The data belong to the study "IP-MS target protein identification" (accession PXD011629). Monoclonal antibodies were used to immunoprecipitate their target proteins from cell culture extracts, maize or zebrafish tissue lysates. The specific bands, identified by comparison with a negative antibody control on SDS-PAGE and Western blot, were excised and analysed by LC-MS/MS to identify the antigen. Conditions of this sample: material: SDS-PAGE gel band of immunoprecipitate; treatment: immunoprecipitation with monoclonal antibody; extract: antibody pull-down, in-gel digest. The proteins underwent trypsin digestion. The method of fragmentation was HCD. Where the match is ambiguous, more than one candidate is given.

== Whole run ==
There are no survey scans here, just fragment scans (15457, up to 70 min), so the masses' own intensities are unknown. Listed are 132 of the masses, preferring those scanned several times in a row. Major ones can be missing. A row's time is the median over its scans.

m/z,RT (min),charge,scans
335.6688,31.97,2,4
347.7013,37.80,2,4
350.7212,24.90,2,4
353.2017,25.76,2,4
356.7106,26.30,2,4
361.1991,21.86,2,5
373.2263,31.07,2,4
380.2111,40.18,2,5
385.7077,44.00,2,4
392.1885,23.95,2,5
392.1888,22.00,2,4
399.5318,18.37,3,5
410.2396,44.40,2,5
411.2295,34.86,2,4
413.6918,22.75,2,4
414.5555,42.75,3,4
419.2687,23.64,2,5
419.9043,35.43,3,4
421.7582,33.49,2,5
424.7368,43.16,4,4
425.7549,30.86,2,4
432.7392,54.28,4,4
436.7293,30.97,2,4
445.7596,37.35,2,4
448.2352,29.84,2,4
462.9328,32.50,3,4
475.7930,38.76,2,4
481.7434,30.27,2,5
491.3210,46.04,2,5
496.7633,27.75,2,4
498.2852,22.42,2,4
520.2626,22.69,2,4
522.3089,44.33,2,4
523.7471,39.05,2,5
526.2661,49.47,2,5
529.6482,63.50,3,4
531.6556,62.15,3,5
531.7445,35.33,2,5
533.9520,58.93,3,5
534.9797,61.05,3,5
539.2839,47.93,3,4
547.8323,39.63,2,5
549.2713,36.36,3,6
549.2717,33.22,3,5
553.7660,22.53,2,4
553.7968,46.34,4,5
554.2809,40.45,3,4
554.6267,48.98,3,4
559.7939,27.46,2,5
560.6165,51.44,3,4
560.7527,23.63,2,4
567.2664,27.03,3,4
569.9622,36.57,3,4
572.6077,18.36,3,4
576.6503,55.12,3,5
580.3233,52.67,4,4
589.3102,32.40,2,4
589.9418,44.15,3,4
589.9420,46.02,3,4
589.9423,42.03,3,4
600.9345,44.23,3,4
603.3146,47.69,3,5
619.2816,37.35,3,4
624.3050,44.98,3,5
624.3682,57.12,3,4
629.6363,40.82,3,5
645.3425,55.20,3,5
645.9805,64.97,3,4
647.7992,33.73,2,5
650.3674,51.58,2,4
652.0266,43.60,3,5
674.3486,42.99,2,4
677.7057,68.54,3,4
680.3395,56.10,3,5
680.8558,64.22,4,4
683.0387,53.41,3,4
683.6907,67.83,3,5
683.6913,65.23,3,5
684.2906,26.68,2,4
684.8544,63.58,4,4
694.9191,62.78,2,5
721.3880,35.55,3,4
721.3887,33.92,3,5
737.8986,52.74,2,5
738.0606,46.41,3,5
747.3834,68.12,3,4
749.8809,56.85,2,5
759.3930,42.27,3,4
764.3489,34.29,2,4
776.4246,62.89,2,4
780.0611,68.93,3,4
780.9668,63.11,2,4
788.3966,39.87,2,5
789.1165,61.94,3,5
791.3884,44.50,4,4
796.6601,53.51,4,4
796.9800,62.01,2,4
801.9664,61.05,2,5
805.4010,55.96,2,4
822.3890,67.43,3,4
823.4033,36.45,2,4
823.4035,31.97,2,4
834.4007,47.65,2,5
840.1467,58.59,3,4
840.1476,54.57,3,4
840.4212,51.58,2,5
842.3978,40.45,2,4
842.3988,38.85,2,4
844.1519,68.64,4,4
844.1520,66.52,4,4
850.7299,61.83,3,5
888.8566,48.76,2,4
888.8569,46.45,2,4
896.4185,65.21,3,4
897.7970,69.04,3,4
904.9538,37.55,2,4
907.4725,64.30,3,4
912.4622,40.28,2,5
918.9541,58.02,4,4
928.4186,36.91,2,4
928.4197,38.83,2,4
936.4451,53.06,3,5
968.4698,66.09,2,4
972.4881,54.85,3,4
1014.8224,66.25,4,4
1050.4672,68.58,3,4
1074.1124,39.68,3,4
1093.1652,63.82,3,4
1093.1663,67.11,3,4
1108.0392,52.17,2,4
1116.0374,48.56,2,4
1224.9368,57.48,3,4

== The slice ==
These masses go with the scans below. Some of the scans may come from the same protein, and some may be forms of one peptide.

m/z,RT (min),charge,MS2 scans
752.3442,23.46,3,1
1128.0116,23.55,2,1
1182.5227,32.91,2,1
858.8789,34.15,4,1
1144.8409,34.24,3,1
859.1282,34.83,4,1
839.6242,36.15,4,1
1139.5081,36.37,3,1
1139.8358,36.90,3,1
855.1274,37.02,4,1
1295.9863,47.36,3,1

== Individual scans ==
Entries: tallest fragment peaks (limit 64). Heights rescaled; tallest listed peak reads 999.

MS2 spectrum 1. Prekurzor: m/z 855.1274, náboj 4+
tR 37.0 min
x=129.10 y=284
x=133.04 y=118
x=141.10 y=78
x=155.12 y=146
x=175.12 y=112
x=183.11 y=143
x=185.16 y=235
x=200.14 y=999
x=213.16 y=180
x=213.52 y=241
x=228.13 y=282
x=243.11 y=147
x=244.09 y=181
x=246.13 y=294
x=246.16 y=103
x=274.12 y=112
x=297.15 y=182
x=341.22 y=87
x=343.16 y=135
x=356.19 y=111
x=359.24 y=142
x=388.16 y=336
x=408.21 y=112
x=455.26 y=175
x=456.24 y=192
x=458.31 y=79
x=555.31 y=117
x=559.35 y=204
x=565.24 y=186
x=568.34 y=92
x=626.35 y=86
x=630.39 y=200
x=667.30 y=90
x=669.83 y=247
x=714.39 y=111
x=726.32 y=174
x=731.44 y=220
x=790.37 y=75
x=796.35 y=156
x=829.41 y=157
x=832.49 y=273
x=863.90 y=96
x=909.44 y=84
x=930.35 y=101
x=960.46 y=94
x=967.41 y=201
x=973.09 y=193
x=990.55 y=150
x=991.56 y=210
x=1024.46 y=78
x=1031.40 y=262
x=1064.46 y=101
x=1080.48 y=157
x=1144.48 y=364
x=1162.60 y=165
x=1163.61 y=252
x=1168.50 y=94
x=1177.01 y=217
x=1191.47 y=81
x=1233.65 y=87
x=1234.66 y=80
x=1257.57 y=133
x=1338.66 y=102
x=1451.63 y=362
Ion assignments:
y1-H2O+ 129.10
immonium C(cam) 133.04
a2+ 200.14
b2+ 228.13
b3+ 388.16
y4+ 408.21
internal PSEHN 565.24
y6+ 667.30
y13++ 726.32
y14++ 790.37
y7+ 796.35
y15++ 863.90
y8+ 909.44
y26+++ 973.09
y9+ 1024.46
y21-NH3++ 1168.50
y21++ 1177.01
y13+ 1451.63
Plausible peptides:
1. NIC(+57.02)LPSEHNPGN(+0.98)QNDFKPTNDDIEMQSSSK [uncertain, 40%]
2. NIC(+57.02)LPSEHNPGNQN(+0.98)DFKPTNDDIEMQSSSK [outside chance, 35%]
3. NIC(+57.02)LPSEHNPGNQ(+0.98)NDFKPTNDDIEMQSSSK [outside chance, 5%]
The site of the modification is ambiguous.

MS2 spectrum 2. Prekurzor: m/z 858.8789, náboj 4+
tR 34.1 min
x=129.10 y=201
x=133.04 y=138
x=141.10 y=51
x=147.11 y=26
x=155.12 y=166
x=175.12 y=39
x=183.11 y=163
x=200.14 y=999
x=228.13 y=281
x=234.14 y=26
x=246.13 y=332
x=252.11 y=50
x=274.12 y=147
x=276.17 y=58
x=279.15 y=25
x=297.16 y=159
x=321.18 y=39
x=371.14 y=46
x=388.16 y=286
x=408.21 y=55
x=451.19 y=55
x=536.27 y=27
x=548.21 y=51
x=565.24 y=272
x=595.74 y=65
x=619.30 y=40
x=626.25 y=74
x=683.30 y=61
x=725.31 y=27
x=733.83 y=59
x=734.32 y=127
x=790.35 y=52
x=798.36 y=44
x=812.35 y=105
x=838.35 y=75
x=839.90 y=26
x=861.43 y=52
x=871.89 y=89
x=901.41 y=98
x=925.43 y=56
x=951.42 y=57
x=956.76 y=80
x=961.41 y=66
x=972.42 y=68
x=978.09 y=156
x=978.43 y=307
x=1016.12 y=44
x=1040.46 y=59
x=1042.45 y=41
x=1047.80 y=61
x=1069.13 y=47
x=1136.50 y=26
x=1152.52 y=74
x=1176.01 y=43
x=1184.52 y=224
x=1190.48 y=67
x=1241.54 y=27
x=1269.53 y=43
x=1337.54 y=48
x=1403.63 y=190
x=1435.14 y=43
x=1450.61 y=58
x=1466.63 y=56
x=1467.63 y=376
Ion assignments:
y1-H2O+ 129.10
immonium C(cam) 133.04
y1+ 147.11
a2+ 200.14
b2+ 228.13
y2+ 234.14
internal IC(+57.02)-CO 246.13
internal HN 252.11
internal IC(+57.02) 274.12
internal FK 276.17
y3+ 321.18
b3-NH3+ 371.14
b3+ 388.16
y4+ 408.21
internal PSEH 451.19
y5+ 536.27
internal PSEHN 565.24
y6-CH4SO+ 619.30
internal PGNQND 626.25
y6+ 683.30
y13-H2O++ 725.31
y13++ 734.32
y14++ 798.36
y7+ 812.35
y15-CH4SO++ 839.90
y8-CH4SO+ 861.43
y15++ 871.89
y8+ 925.43
y26+++ 978.09
y26+++ M+1 978.43
y9+ 1040.46
y28+++ 1069.13
y21-CH4SO++ 1152.52
y21-NH3++ 1176.01
y21++ 1184.52
y22++ 1241.54
y11+ 1269.53
y13-CH4SO+ 1403.63
y13-NH3+ 1450.61
y26++ 1466.63
y13+ 1467.63
Plausible peptides:
1. NIC(+57.02)LPSEHNPGNQNDFKPTNDDIEM(+15.99)QSSSK [secure, 99%]

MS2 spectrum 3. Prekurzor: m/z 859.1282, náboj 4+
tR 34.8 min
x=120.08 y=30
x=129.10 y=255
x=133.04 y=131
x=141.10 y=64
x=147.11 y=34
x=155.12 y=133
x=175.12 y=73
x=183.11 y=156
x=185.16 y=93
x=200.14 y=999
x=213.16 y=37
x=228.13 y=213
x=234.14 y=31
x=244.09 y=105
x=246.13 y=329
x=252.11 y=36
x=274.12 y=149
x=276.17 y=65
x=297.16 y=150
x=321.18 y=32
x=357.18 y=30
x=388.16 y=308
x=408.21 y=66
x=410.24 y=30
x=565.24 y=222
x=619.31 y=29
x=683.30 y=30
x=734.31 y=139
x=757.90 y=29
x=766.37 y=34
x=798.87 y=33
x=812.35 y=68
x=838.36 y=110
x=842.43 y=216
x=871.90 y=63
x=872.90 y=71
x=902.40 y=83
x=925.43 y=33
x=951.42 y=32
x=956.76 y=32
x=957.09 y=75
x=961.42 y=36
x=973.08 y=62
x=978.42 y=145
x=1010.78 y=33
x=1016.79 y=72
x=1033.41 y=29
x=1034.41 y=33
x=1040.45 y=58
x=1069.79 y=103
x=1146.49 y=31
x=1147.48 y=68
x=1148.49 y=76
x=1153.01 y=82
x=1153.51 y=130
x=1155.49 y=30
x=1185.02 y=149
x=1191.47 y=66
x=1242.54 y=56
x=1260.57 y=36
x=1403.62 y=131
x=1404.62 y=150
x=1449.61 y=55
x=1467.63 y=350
Ion assignments:
immonium F 120.08
y1-H2O+ 129.10
immonium C(cam) 133.04
y1+ 147.11
a2+ 200.14
b2+ 228.13
y2+ 234.14
internal N(+0.98)Q 244.09
internal IC(+57.02)-CO 246.13
internal HN 252.11
internal IC(+57.02) 274.12
internal FK 276.17
y3+ 321.18
b3+ 388.16
y4+ 408.21
internal PSEHN 565.24
y6-CH4SO+ 619.31
y6+ 683.30
y13++ 734.31
y7+ 812.35
y15++ 871.90
y8+ 925.43
y26+++ 978.42
y9+ 1040.45
y21-CH4SO++ 1153.01
y21-CH4SO++ M+1 1153.51
y10+ 1155.49
y21++ 1185.02
y13-CH4SO+ 1403.62
y13-CH4SO+ M+1 1404.62
b25++ 1449.61
y13+ 1467.63
Plausible peptides:
1. NIC(+57.02)LPSEHNPGN(+0.98)QNDFKPTNDDIEM(+15.99)QSSSK [uncertain, 40%]
2. NIC(+57.02)LPSEHNPGNQN(+0.98)DFKPTNDDIEM(+15.99)QSSSK [outside chance, 35%]
3. NIC(+57.02)LPSEHN(+0.98)PGNQNDFKPTNDDIEM(+15.99)QSSSK [outside chance, 10%]
4. NIC(+57.02)LPSEHNPGNQ(+0.98)NDFKPTNDDIEM(+15.99)QSSSK [outside chance, 5%]
The site of the modification is ambiguous.

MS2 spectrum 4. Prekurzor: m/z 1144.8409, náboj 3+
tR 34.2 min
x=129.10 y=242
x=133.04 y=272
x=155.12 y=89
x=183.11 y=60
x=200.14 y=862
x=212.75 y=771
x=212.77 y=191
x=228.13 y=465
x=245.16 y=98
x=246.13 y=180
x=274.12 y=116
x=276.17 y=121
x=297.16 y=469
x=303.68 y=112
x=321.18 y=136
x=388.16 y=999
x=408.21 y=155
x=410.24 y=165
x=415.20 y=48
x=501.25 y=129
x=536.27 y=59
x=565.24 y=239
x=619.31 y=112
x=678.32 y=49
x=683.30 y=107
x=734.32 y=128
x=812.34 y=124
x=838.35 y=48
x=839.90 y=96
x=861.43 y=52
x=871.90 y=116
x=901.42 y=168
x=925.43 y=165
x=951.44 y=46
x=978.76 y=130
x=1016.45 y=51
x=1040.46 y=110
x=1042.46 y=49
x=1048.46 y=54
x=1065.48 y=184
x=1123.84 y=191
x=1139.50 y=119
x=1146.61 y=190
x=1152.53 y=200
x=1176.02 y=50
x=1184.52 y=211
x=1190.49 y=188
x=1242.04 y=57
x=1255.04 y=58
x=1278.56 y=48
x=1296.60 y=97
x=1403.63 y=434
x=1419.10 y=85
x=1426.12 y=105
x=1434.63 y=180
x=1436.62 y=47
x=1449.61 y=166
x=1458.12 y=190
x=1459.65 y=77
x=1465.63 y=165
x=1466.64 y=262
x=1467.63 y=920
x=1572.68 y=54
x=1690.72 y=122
The same neutral mass as scan 2, in a different charge state and at about the same time. Shared peaks include that scan's y7+, y8+, y9+, y13+, y13++, y15++, y21++ and y26++.
Ion assignments:
y1-H2O+ 129.10
immonium C(cam) 133.04
a2+ 200.14
b2+ 228.13
internal IC(+57.02)-CO 246.13
internal IC(+57.02) 274.12
internal FK 276.17
y3+ 321.18
b3+ 388.16
y4+ 408.21
b4+ 501.25
y5+ 536.27
internal PSEHN 565.24
y6-CH4SO+ 619.31
y6+ 683.30
y13++ 734.32
y7+ 812.34
y15-CH4SO++ 839.90
y8-CH4SO+ 861.43
y15++ 871.90
y8+ 925.43
b8+ 951.44
y9+ 1040.46
b9-NH3+ 1048.46
b9+ 1065.48
y21-CH4SO++ 1152.53
y21++ 1184.52
y13-CH4SO+ 1403.63
y26-CH4SO++ 1434.63
y13-H2O+ 1449.61
y26-NH3++ 1458.12
y26++ 1466.64
y13+ 1467.63
b15+ 1690.72
Plausible peptides:
1. NIC(+57.02)LPSEHNPGNQNDFKPTNDDIEM(+15.99)QSSSK [secure, 99%]

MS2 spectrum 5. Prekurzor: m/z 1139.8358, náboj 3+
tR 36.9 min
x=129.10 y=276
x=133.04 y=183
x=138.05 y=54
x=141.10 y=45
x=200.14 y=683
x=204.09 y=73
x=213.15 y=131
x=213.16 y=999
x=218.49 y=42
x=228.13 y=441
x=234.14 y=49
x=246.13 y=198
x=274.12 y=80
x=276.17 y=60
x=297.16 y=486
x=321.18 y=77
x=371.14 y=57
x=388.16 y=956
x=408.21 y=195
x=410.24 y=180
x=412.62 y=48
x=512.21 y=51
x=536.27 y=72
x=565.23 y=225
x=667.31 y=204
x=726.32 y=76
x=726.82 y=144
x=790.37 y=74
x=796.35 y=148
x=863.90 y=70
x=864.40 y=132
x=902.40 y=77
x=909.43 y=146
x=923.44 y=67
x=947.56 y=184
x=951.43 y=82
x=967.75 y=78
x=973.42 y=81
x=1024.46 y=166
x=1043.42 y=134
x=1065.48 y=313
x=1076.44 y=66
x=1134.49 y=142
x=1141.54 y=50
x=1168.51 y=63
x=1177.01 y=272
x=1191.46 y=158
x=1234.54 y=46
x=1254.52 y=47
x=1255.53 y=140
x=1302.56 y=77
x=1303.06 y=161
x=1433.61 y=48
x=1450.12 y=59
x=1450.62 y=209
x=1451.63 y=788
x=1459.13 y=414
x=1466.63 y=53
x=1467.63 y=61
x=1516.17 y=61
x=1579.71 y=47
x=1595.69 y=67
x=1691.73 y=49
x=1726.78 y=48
Ion assignments:
y1-H2O+ 129.10
immonium C(cam) 133.04
a2+ 200.14
b2+ 228.13
y2+ 234.14
internal IC(+57.02)-CO 246.13
internal IC(+57.02) 274.12
internal FK 276.17
y3+ 321.18
b3-NH3+ 371.14
b3+ 388.16
y4+ 408.21
internal PGN(+0.98)QN 512.21
y5+ 536.27
internal PSEHN 565.23
y6+ 667.31
y13++ 726.32
y14++ 790.37
y7+ 796.35
y15++ 863.90
y15++ M+1 864.40
y8+ 909.43
a8+ 923.44
b8+ 951.43
y9+ 1024.46
b9+ 1065.48
y21-NH3++ 1168.51
y21++ 1177.01
y23++ 1302.56
b23-NH3++ 1303.06
y13-H2O+ 1433.61
y26-H2O++ 1450.12
y26-NH3++ 1450.62
y13+ 1451.63
y26++ 1459.13
y28++ 1595.69
y15+ 1726.78
Plausible peptides:
1. NIC(+57.02)LPSEHNPGN(+0.98)QNDFKPTNDDIEMQSSSK [uncertain, 50%]
2. NIC(+57.02)LPSEHNPGNQN(+0.98)DFKPTNDDIEMQSSSK [uncertain, 40%]
3. NIC(+57.02)LPSEHNPGNQ(+0.98)NDFKPTNDDIEMQSSSK [outside chance, 10%]
The site of the modification is ambiguous.

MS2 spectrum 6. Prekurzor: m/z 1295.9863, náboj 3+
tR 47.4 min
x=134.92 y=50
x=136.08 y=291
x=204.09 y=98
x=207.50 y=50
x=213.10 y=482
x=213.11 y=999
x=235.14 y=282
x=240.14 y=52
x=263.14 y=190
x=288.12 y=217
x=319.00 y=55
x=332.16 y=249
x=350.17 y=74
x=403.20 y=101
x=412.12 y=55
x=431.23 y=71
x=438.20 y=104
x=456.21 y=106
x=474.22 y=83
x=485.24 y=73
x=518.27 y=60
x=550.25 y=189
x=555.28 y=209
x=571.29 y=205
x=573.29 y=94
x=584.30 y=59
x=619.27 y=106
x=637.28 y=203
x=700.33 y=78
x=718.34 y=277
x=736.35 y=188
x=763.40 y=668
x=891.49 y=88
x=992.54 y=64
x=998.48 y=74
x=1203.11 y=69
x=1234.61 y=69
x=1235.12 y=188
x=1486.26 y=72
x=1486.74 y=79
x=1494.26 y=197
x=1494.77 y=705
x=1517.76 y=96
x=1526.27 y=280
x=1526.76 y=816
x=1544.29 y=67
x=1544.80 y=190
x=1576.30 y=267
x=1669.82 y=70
Ion assignments:
immonium Y 136.08
a2+ 235.14
b2+ 263.14
internal SAE 288.12
b3-H2O+ 332.16
b3+ 350.17
b4-H2O+ 403.20
internal AIM(+15.99)V 431.23
internal PSTQA 485.24
b5+ 550.25
internal PSTQAV 584.30
b6-H2O+ 619.27
b6+ 637.28
b7-H2O+ 718.34
b7+ 736.35
y6+ 763.40
y7+ 891.49
y8+ 992.54
y21++ 1234.61
y21++ M+1 1235.12
y27-CH4SO++ 1494.26
y27-NH3++ 1517.76
y27++ 1526.27
y27++ M+1 1526.76
Plausible peptides:
1. YVSAESVVPSTQAVTFSPSFHNQAIM(+15.99)VTKPVQEYK [probable, 90%]

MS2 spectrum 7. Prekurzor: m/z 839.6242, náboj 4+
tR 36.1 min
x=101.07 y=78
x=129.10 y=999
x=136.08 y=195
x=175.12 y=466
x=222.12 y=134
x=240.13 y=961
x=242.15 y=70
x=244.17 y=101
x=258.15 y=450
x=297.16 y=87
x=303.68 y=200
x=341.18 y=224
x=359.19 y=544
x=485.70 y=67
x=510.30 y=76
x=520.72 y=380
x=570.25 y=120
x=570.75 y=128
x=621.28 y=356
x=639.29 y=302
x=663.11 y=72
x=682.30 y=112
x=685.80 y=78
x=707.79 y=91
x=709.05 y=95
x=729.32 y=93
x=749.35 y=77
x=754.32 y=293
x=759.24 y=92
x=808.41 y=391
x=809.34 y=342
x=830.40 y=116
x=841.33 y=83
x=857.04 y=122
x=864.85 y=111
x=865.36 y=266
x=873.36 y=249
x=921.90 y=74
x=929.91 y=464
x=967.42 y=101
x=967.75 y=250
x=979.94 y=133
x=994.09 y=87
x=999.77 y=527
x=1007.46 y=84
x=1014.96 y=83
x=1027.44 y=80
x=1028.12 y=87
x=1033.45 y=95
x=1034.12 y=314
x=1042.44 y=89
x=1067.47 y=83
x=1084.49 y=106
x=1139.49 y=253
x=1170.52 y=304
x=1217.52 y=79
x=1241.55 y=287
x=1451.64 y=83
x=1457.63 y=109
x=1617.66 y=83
Ion assignments:
immonium Q 101.07
y1+ 175.12
b2-H2O+ 240.13
internal LQ 242.15
b2+ 258.15
b3-H2O+ 341.18
b3+ 359.19
y11++ 621.28
y5+ 639.29
y12++ 685.80
y13++ 729.32
b13++ 749.35
y6+ 754.32
y14++ 809.34
y22+++ 857.04
y15-NH3++ 864.85
y15++ 873.36
y16++ 929.91
y25+++ 967.42
y25+++ M+1 967.75
y26+++ 999.77
y18++ 1014.96
y27+++ 1033.45
b9-NH3+ 1067.47
b9+ 1084.49
y10+ 1170.52
y11+ 1241.55
y13+ 1457.63
y14+ 1617.66
Plausible peptides:
1. EKTPPFSHC(+57.02)DQAVLQC(+57.02)SEASSNKDMFADR [secure, 99%]

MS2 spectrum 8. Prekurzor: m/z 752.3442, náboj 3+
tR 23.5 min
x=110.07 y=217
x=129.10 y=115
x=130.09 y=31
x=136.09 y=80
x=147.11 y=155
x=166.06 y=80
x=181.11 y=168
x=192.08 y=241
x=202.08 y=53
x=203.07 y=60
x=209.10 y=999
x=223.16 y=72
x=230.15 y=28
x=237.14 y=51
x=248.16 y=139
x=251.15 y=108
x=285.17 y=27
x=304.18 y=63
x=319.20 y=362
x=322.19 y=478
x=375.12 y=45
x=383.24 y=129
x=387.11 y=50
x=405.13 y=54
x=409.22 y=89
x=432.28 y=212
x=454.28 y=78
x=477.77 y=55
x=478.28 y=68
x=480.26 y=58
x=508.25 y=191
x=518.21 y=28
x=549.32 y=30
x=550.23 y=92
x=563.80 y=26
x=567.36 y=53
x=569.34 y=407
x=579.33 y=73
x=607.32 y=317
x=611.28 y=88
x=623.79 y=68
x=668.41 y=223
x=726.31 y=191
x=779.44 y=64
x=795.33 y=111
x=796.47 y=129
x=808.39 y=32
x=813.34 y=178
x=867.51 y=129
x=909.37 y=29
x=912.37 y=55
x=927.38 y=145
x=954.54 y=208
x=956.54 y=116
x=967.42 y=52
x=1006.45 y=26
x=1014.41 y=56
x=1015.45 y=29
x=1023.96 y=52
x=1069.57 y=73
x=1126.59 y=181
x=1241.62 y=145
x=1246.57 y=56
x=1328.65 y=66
Ion assignments:
immonium H 110.07
y1-H2O+ 129.10
y1-NH3+ 130.09
y1+ 147.11
a2+ 181.11
internal SN 202.08
internal SD 203.07
b2+ 209.10
internal HL-CO 223.16
y2-H2O+ 230.15
internal VH 237.14
y2+ 248.16
internal HL 251.15
y5++ 285.17
b3-H2O+ 304.18
y3+ 319.20
b3+ 322.19
internal SN(+0.98)GD 375.12
internal SSDD 405.13
b4+ 409.22
y4+ 432.28
y9++ 477.77
internal QVHI 478.28
y11++ 563.80
y5+ 569.34
b6+ 611.28
y6+ 668.41
b7+ 726.31
y7-NH3+ 779.44
b8-H2O+ 795.33
y7+ 796.47
b8+ 813.34
y8+ 867.51
b9-H2O+ 909.37
b18++ 912.37
b9+ 927.38
y9+ 954.54
y19++ 967.42
b10+ 1014.41
y20-NH3++ 1015.45
y20++ 1023.96
y10+ 1069.57
y11+ 1126.59
y12+ 1241.62
y13+ 1328.65
Plausible peptides:
1. AHLSSDDSNSN(+0.98)GDSAQVHIATK [secure, 99%]

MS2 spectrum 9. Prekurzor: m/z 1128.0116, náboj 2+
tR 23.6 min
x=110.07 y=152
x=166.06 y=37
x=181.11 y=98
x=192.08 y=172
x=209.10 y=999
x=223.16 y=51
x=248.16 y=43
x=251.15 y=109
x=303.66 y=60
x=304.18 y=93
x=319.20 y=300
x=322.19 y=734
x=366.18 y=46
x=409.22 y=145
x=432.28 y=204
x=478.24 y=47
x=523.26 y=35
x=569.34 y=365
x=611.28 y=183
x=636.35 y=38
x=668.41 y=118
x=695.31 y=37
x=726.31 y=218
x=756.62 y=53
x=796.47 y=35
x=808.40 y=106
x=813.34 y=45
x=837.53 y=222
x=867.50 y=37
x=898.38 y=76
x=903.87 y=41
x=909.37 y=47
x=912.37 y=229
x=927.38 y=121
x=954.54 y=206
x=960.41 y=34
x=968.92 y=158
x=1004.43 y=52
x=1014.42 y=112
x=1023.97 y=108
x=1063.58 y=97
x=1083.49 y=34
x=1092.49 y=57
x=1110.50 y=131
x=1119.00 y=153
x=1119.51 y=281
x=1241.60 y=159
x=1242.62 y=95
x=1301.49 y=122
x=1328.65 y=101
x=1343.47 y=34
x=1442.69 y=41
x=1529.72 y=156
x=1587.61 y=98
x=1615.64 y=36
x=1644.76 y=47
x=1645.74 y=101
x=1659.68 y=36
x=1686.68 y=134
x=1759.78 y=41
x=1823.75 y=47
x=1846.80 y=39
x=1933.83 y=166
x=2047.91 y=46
The same neutral mass as scan 8, in a different charge state and at about the same time. The peaks in common include that scan's y5+, y6+, y7+, y8+, y9+, y12+, y13+ and y20++.
Ion assignments:
immonium H 110.07
a2+ 181.11
b2+ 209.10
internal HL-CO 223.16
y2+ 248.16
internal HL 251.15
b3-H2O+ 304.18
y3+ 319.20
b3+ 322.19
b4+ 409.22
y4+ 432.28
b5-H2O+ 478.24
y5+ 569.34
b6+ 611.28
y6+ 668.41
b7+ 726.31
y7+ 796.47
b8+ 813.34
y8+ 867.50
b18-NH3++ 903.87
b9-H2O+ 909.37
b18++ 912.37
b9+ 927.38
y9+ 954.54
b19-NH3++ 960.41
b19++ 968.92
b20++ 1004.43
b10+ 1014.42
y20++ 1023.97
y21-H2O++ 1083.49
y21++ 1092.49
precursor-H2O++ 1119.00
precursor-NH3++ 1119.51
y12+ 1241.60
b13+ 1301.49
y13+ 1328.65
y14+ 1442.69
y15+ 1529.72
b16+ 1587.61
y16+ 1644.76
b17+ 1686.68
y17+ 1759.78
b18+ 1823.75
y18+ 1846.80
y19+ 1933.83
Plausible peptides:
1. AHLSSDDSNSN(+0.98)GDSAQVHIATK [favoured, 75%]

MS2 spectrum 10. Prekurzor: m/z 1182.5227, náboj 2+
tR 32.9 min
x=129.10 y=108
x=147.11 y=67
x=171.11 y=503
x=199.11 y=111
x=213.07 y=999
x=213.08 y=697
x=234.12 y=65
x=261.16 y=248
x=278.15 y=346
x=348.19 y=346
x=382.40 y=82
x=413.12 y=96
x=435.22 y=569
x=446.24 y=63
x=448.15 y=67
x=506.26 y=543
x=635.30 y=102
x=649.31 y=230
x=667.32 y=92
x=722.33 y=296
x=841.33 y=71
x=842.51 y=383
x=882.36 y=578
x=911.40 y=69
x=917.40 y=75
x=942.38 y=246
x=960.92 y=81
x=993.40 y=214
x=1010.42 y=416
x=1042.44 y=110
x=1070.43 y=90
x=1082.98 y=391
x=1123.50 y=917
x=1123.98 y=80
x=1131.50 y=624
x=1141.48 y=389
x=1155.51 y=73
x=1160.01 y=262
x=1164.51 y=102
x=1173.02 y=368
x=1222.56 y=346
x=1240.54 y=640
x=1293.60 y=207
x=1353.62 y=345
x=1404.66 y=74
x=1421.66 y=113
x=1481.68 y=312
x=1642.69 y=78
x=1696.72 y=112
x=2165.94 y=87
Ion assignments:
y1-H2O+ 129.10
y1+ 147.11
a2+ 171.11
b2+ 199.11
y2+ 261.16
b3-H2O+ 278.15
y3+ 348.19
internal HC(+57.02)D 413.12
y4+ 435.22
internal C(+57.02)SEA 448.15
y5+ 506.26
y6+ 635.30
b6-H2O+ 649.31
b6+ 667.32
y7+ 722.33
y8+ 882.36
y16++ 917.40
b8+ 942.38
y17++ 960.92
y9-NH3+ 993.40
y9+ 1010.42
a9+ 1042.44
b9+ 1070.43
y19++ 1082.98
y10+ 1123.50
y20++ 1131.50
b10+ 1141.48
precursor-H2O++ 1173.02
y11+ 1222.56
b11+ 1240.54
y12+ 1293.60
b12+ 1353.62
y13-NH3+ 1404.66
y13+ 1421.66
b13+ 1481.68
y15+ 1696.72
Plausible peptides:
1. TPPFSHC(+57.02)DQAVLQC(+57.02)SEASSNK isolated at M+1 [secure, 99%]

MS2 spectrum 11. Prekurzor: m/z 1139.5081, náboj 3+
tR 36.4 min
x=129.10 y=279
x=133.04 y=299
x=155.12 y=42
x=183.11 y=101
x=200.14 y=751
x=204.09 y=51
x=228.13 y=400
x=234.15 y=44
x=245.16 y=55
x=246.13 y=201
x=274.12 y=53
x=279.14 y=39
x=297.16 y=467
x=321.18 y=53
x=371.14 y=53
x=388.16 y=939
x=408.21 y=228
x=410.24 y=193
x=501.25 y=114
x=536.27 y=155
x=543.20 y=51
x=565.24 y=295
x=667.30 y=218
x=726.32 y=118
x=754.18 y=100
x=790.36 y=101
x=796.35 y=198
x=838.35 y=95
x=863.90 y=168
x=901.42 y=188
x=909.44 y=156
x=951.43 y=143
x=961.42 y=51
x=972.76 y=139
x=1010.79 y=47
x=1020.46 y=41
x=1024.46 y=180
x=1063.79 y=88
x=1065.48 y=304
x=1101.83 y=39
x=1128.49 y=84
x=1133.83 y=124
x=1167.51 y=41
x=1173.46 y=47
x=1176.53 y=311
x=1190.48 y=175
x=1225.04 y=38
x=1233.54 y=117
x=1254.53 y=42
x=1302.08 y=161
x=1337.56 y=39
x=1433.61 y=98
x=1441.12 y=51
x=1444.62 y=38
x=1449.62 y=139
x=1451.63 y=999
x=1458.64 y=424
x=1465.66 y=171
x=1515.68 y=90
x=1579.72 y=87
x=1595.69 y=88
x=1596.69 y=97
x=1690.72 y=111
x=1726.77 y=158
Compared with scan 2, the neutral mass is about 15.98 Da lighter. Shared peaks include that scan's b2+, b3+, y2+, y3+, y4+ and y5+. Moved by the same mass: that scan's y6+ to 667.30, y7+ to 796.35, y8+ to 909.44, y9+ to 1024.46, y13+ to 1451.63.
Ion assignments:
y1-H2O+ 129.10
immonium C(cam) 133.04
a2+ 200.14
b2+ 228.13
y2+ 234.15
internal IC(+57.02)-CO 246.13
internal IC(+57.02) 274.12
y3+ 321.18
b3-NH3+ 371.14
b3+ 388.16
y4+ 408.21
b4+ 501.25
y5+ 536.27
internal PTNDD 543.20
internal PSEHN 565.24
y6+ 667.30
y13++ 726.32
y14++ 790.36
y7+ 796.35
y15++ 863.90
y8+ 909.44
b8+ 951.43
y9+ 1024.46
y28+++ 1063.79
b9+ 1065.48
precursor-NH3+++ 1133.83
y21-H2O++ 1167.51
y21++ 1176.53
y22-NH3++ 1225.04
y22++ 1233.54
b22++ 1254.53
y23++ 1302.08
y12-NH3+ 1337.56
y13-H2O+ 1433.61
b25++ 1441.12
b13-NH3+ 1444.62
y26-H2O++ 1449.62
y13+ 1451.63
y26++ 1458.64
y14+ 1579.72
b15+ 1690.72
y15+ 1726.77
Plausible peptides:
1. NIC(+57.02)LPSEHNPGNQNDFKPTNDDIEMQSSSK [secure, 99%]

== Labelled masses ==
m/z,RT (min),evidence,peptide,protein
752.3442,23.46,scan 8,AHLSSDDSNSN(+0.98)GDSAQVHIATK,AKAP11
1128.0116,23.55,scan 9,AHLSSDDSNSN(+0.98)GDSAQVHIATK (uncertain),"AKAP11, if the peptide is right"
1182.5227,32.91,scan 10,TPPFSHC(+57.02)DQAVLQC(+57.02)SEASSNK isolated at M+1,AKAP11
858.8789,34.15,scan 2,NIC(+57.02)LPSEHNPGNQNDFKPTNDDIEM(+15.99)QSSSK,AKAP11
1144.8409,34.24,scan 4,NIC(+57.02)LPSEHNPGNQNDFKPTNDDIEM(+15.99)QSSSK,AKAP11
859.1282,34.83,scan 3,NIC(+57.02)LPSEHNPGN(+0.98)QNDFKPTNDDIEM(+15.99)QSSSK (site uncertain),AKAP11
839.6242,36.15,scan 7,EKTPPFSHC(+57.02)DQAVLQC(+57.02)SEASSNKDMFADR,AKAP11
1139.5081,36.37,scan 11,NIC(+57.02)LPSEHNPGNQNDFKPTNDDIEMQSSSK,AKAP11
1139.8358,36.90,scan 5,NIC(+57.02)LPSEHNPGN(+0.98)QNDFKPTNDDIEMQSSSK (site uncertain),AKAP11
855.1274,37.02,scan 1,NIC(+57.02)LPSEHNPGN(+0.98)QNDFKPTNDDIEMQSSSK (only a guess),"AKAP11, if the peptide is right"
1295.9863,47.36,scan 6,YVSAESVVPSTQAVTFSPSFHNQAIM(+15.99)VTKPVQEYK,AKAP11

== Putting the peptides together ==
- Scans 2, 3, 4, 5, 6, 7, 8, 10 and 11: 5 peptides of A-kinase anchor protein 11 (AKAP11, Q9UKA4, Homo sapiens). These scans cover residues 727-761, 803-824, 835-864 and 913-941 of its 1901 residues. Scans 1 and 9 may belong here too.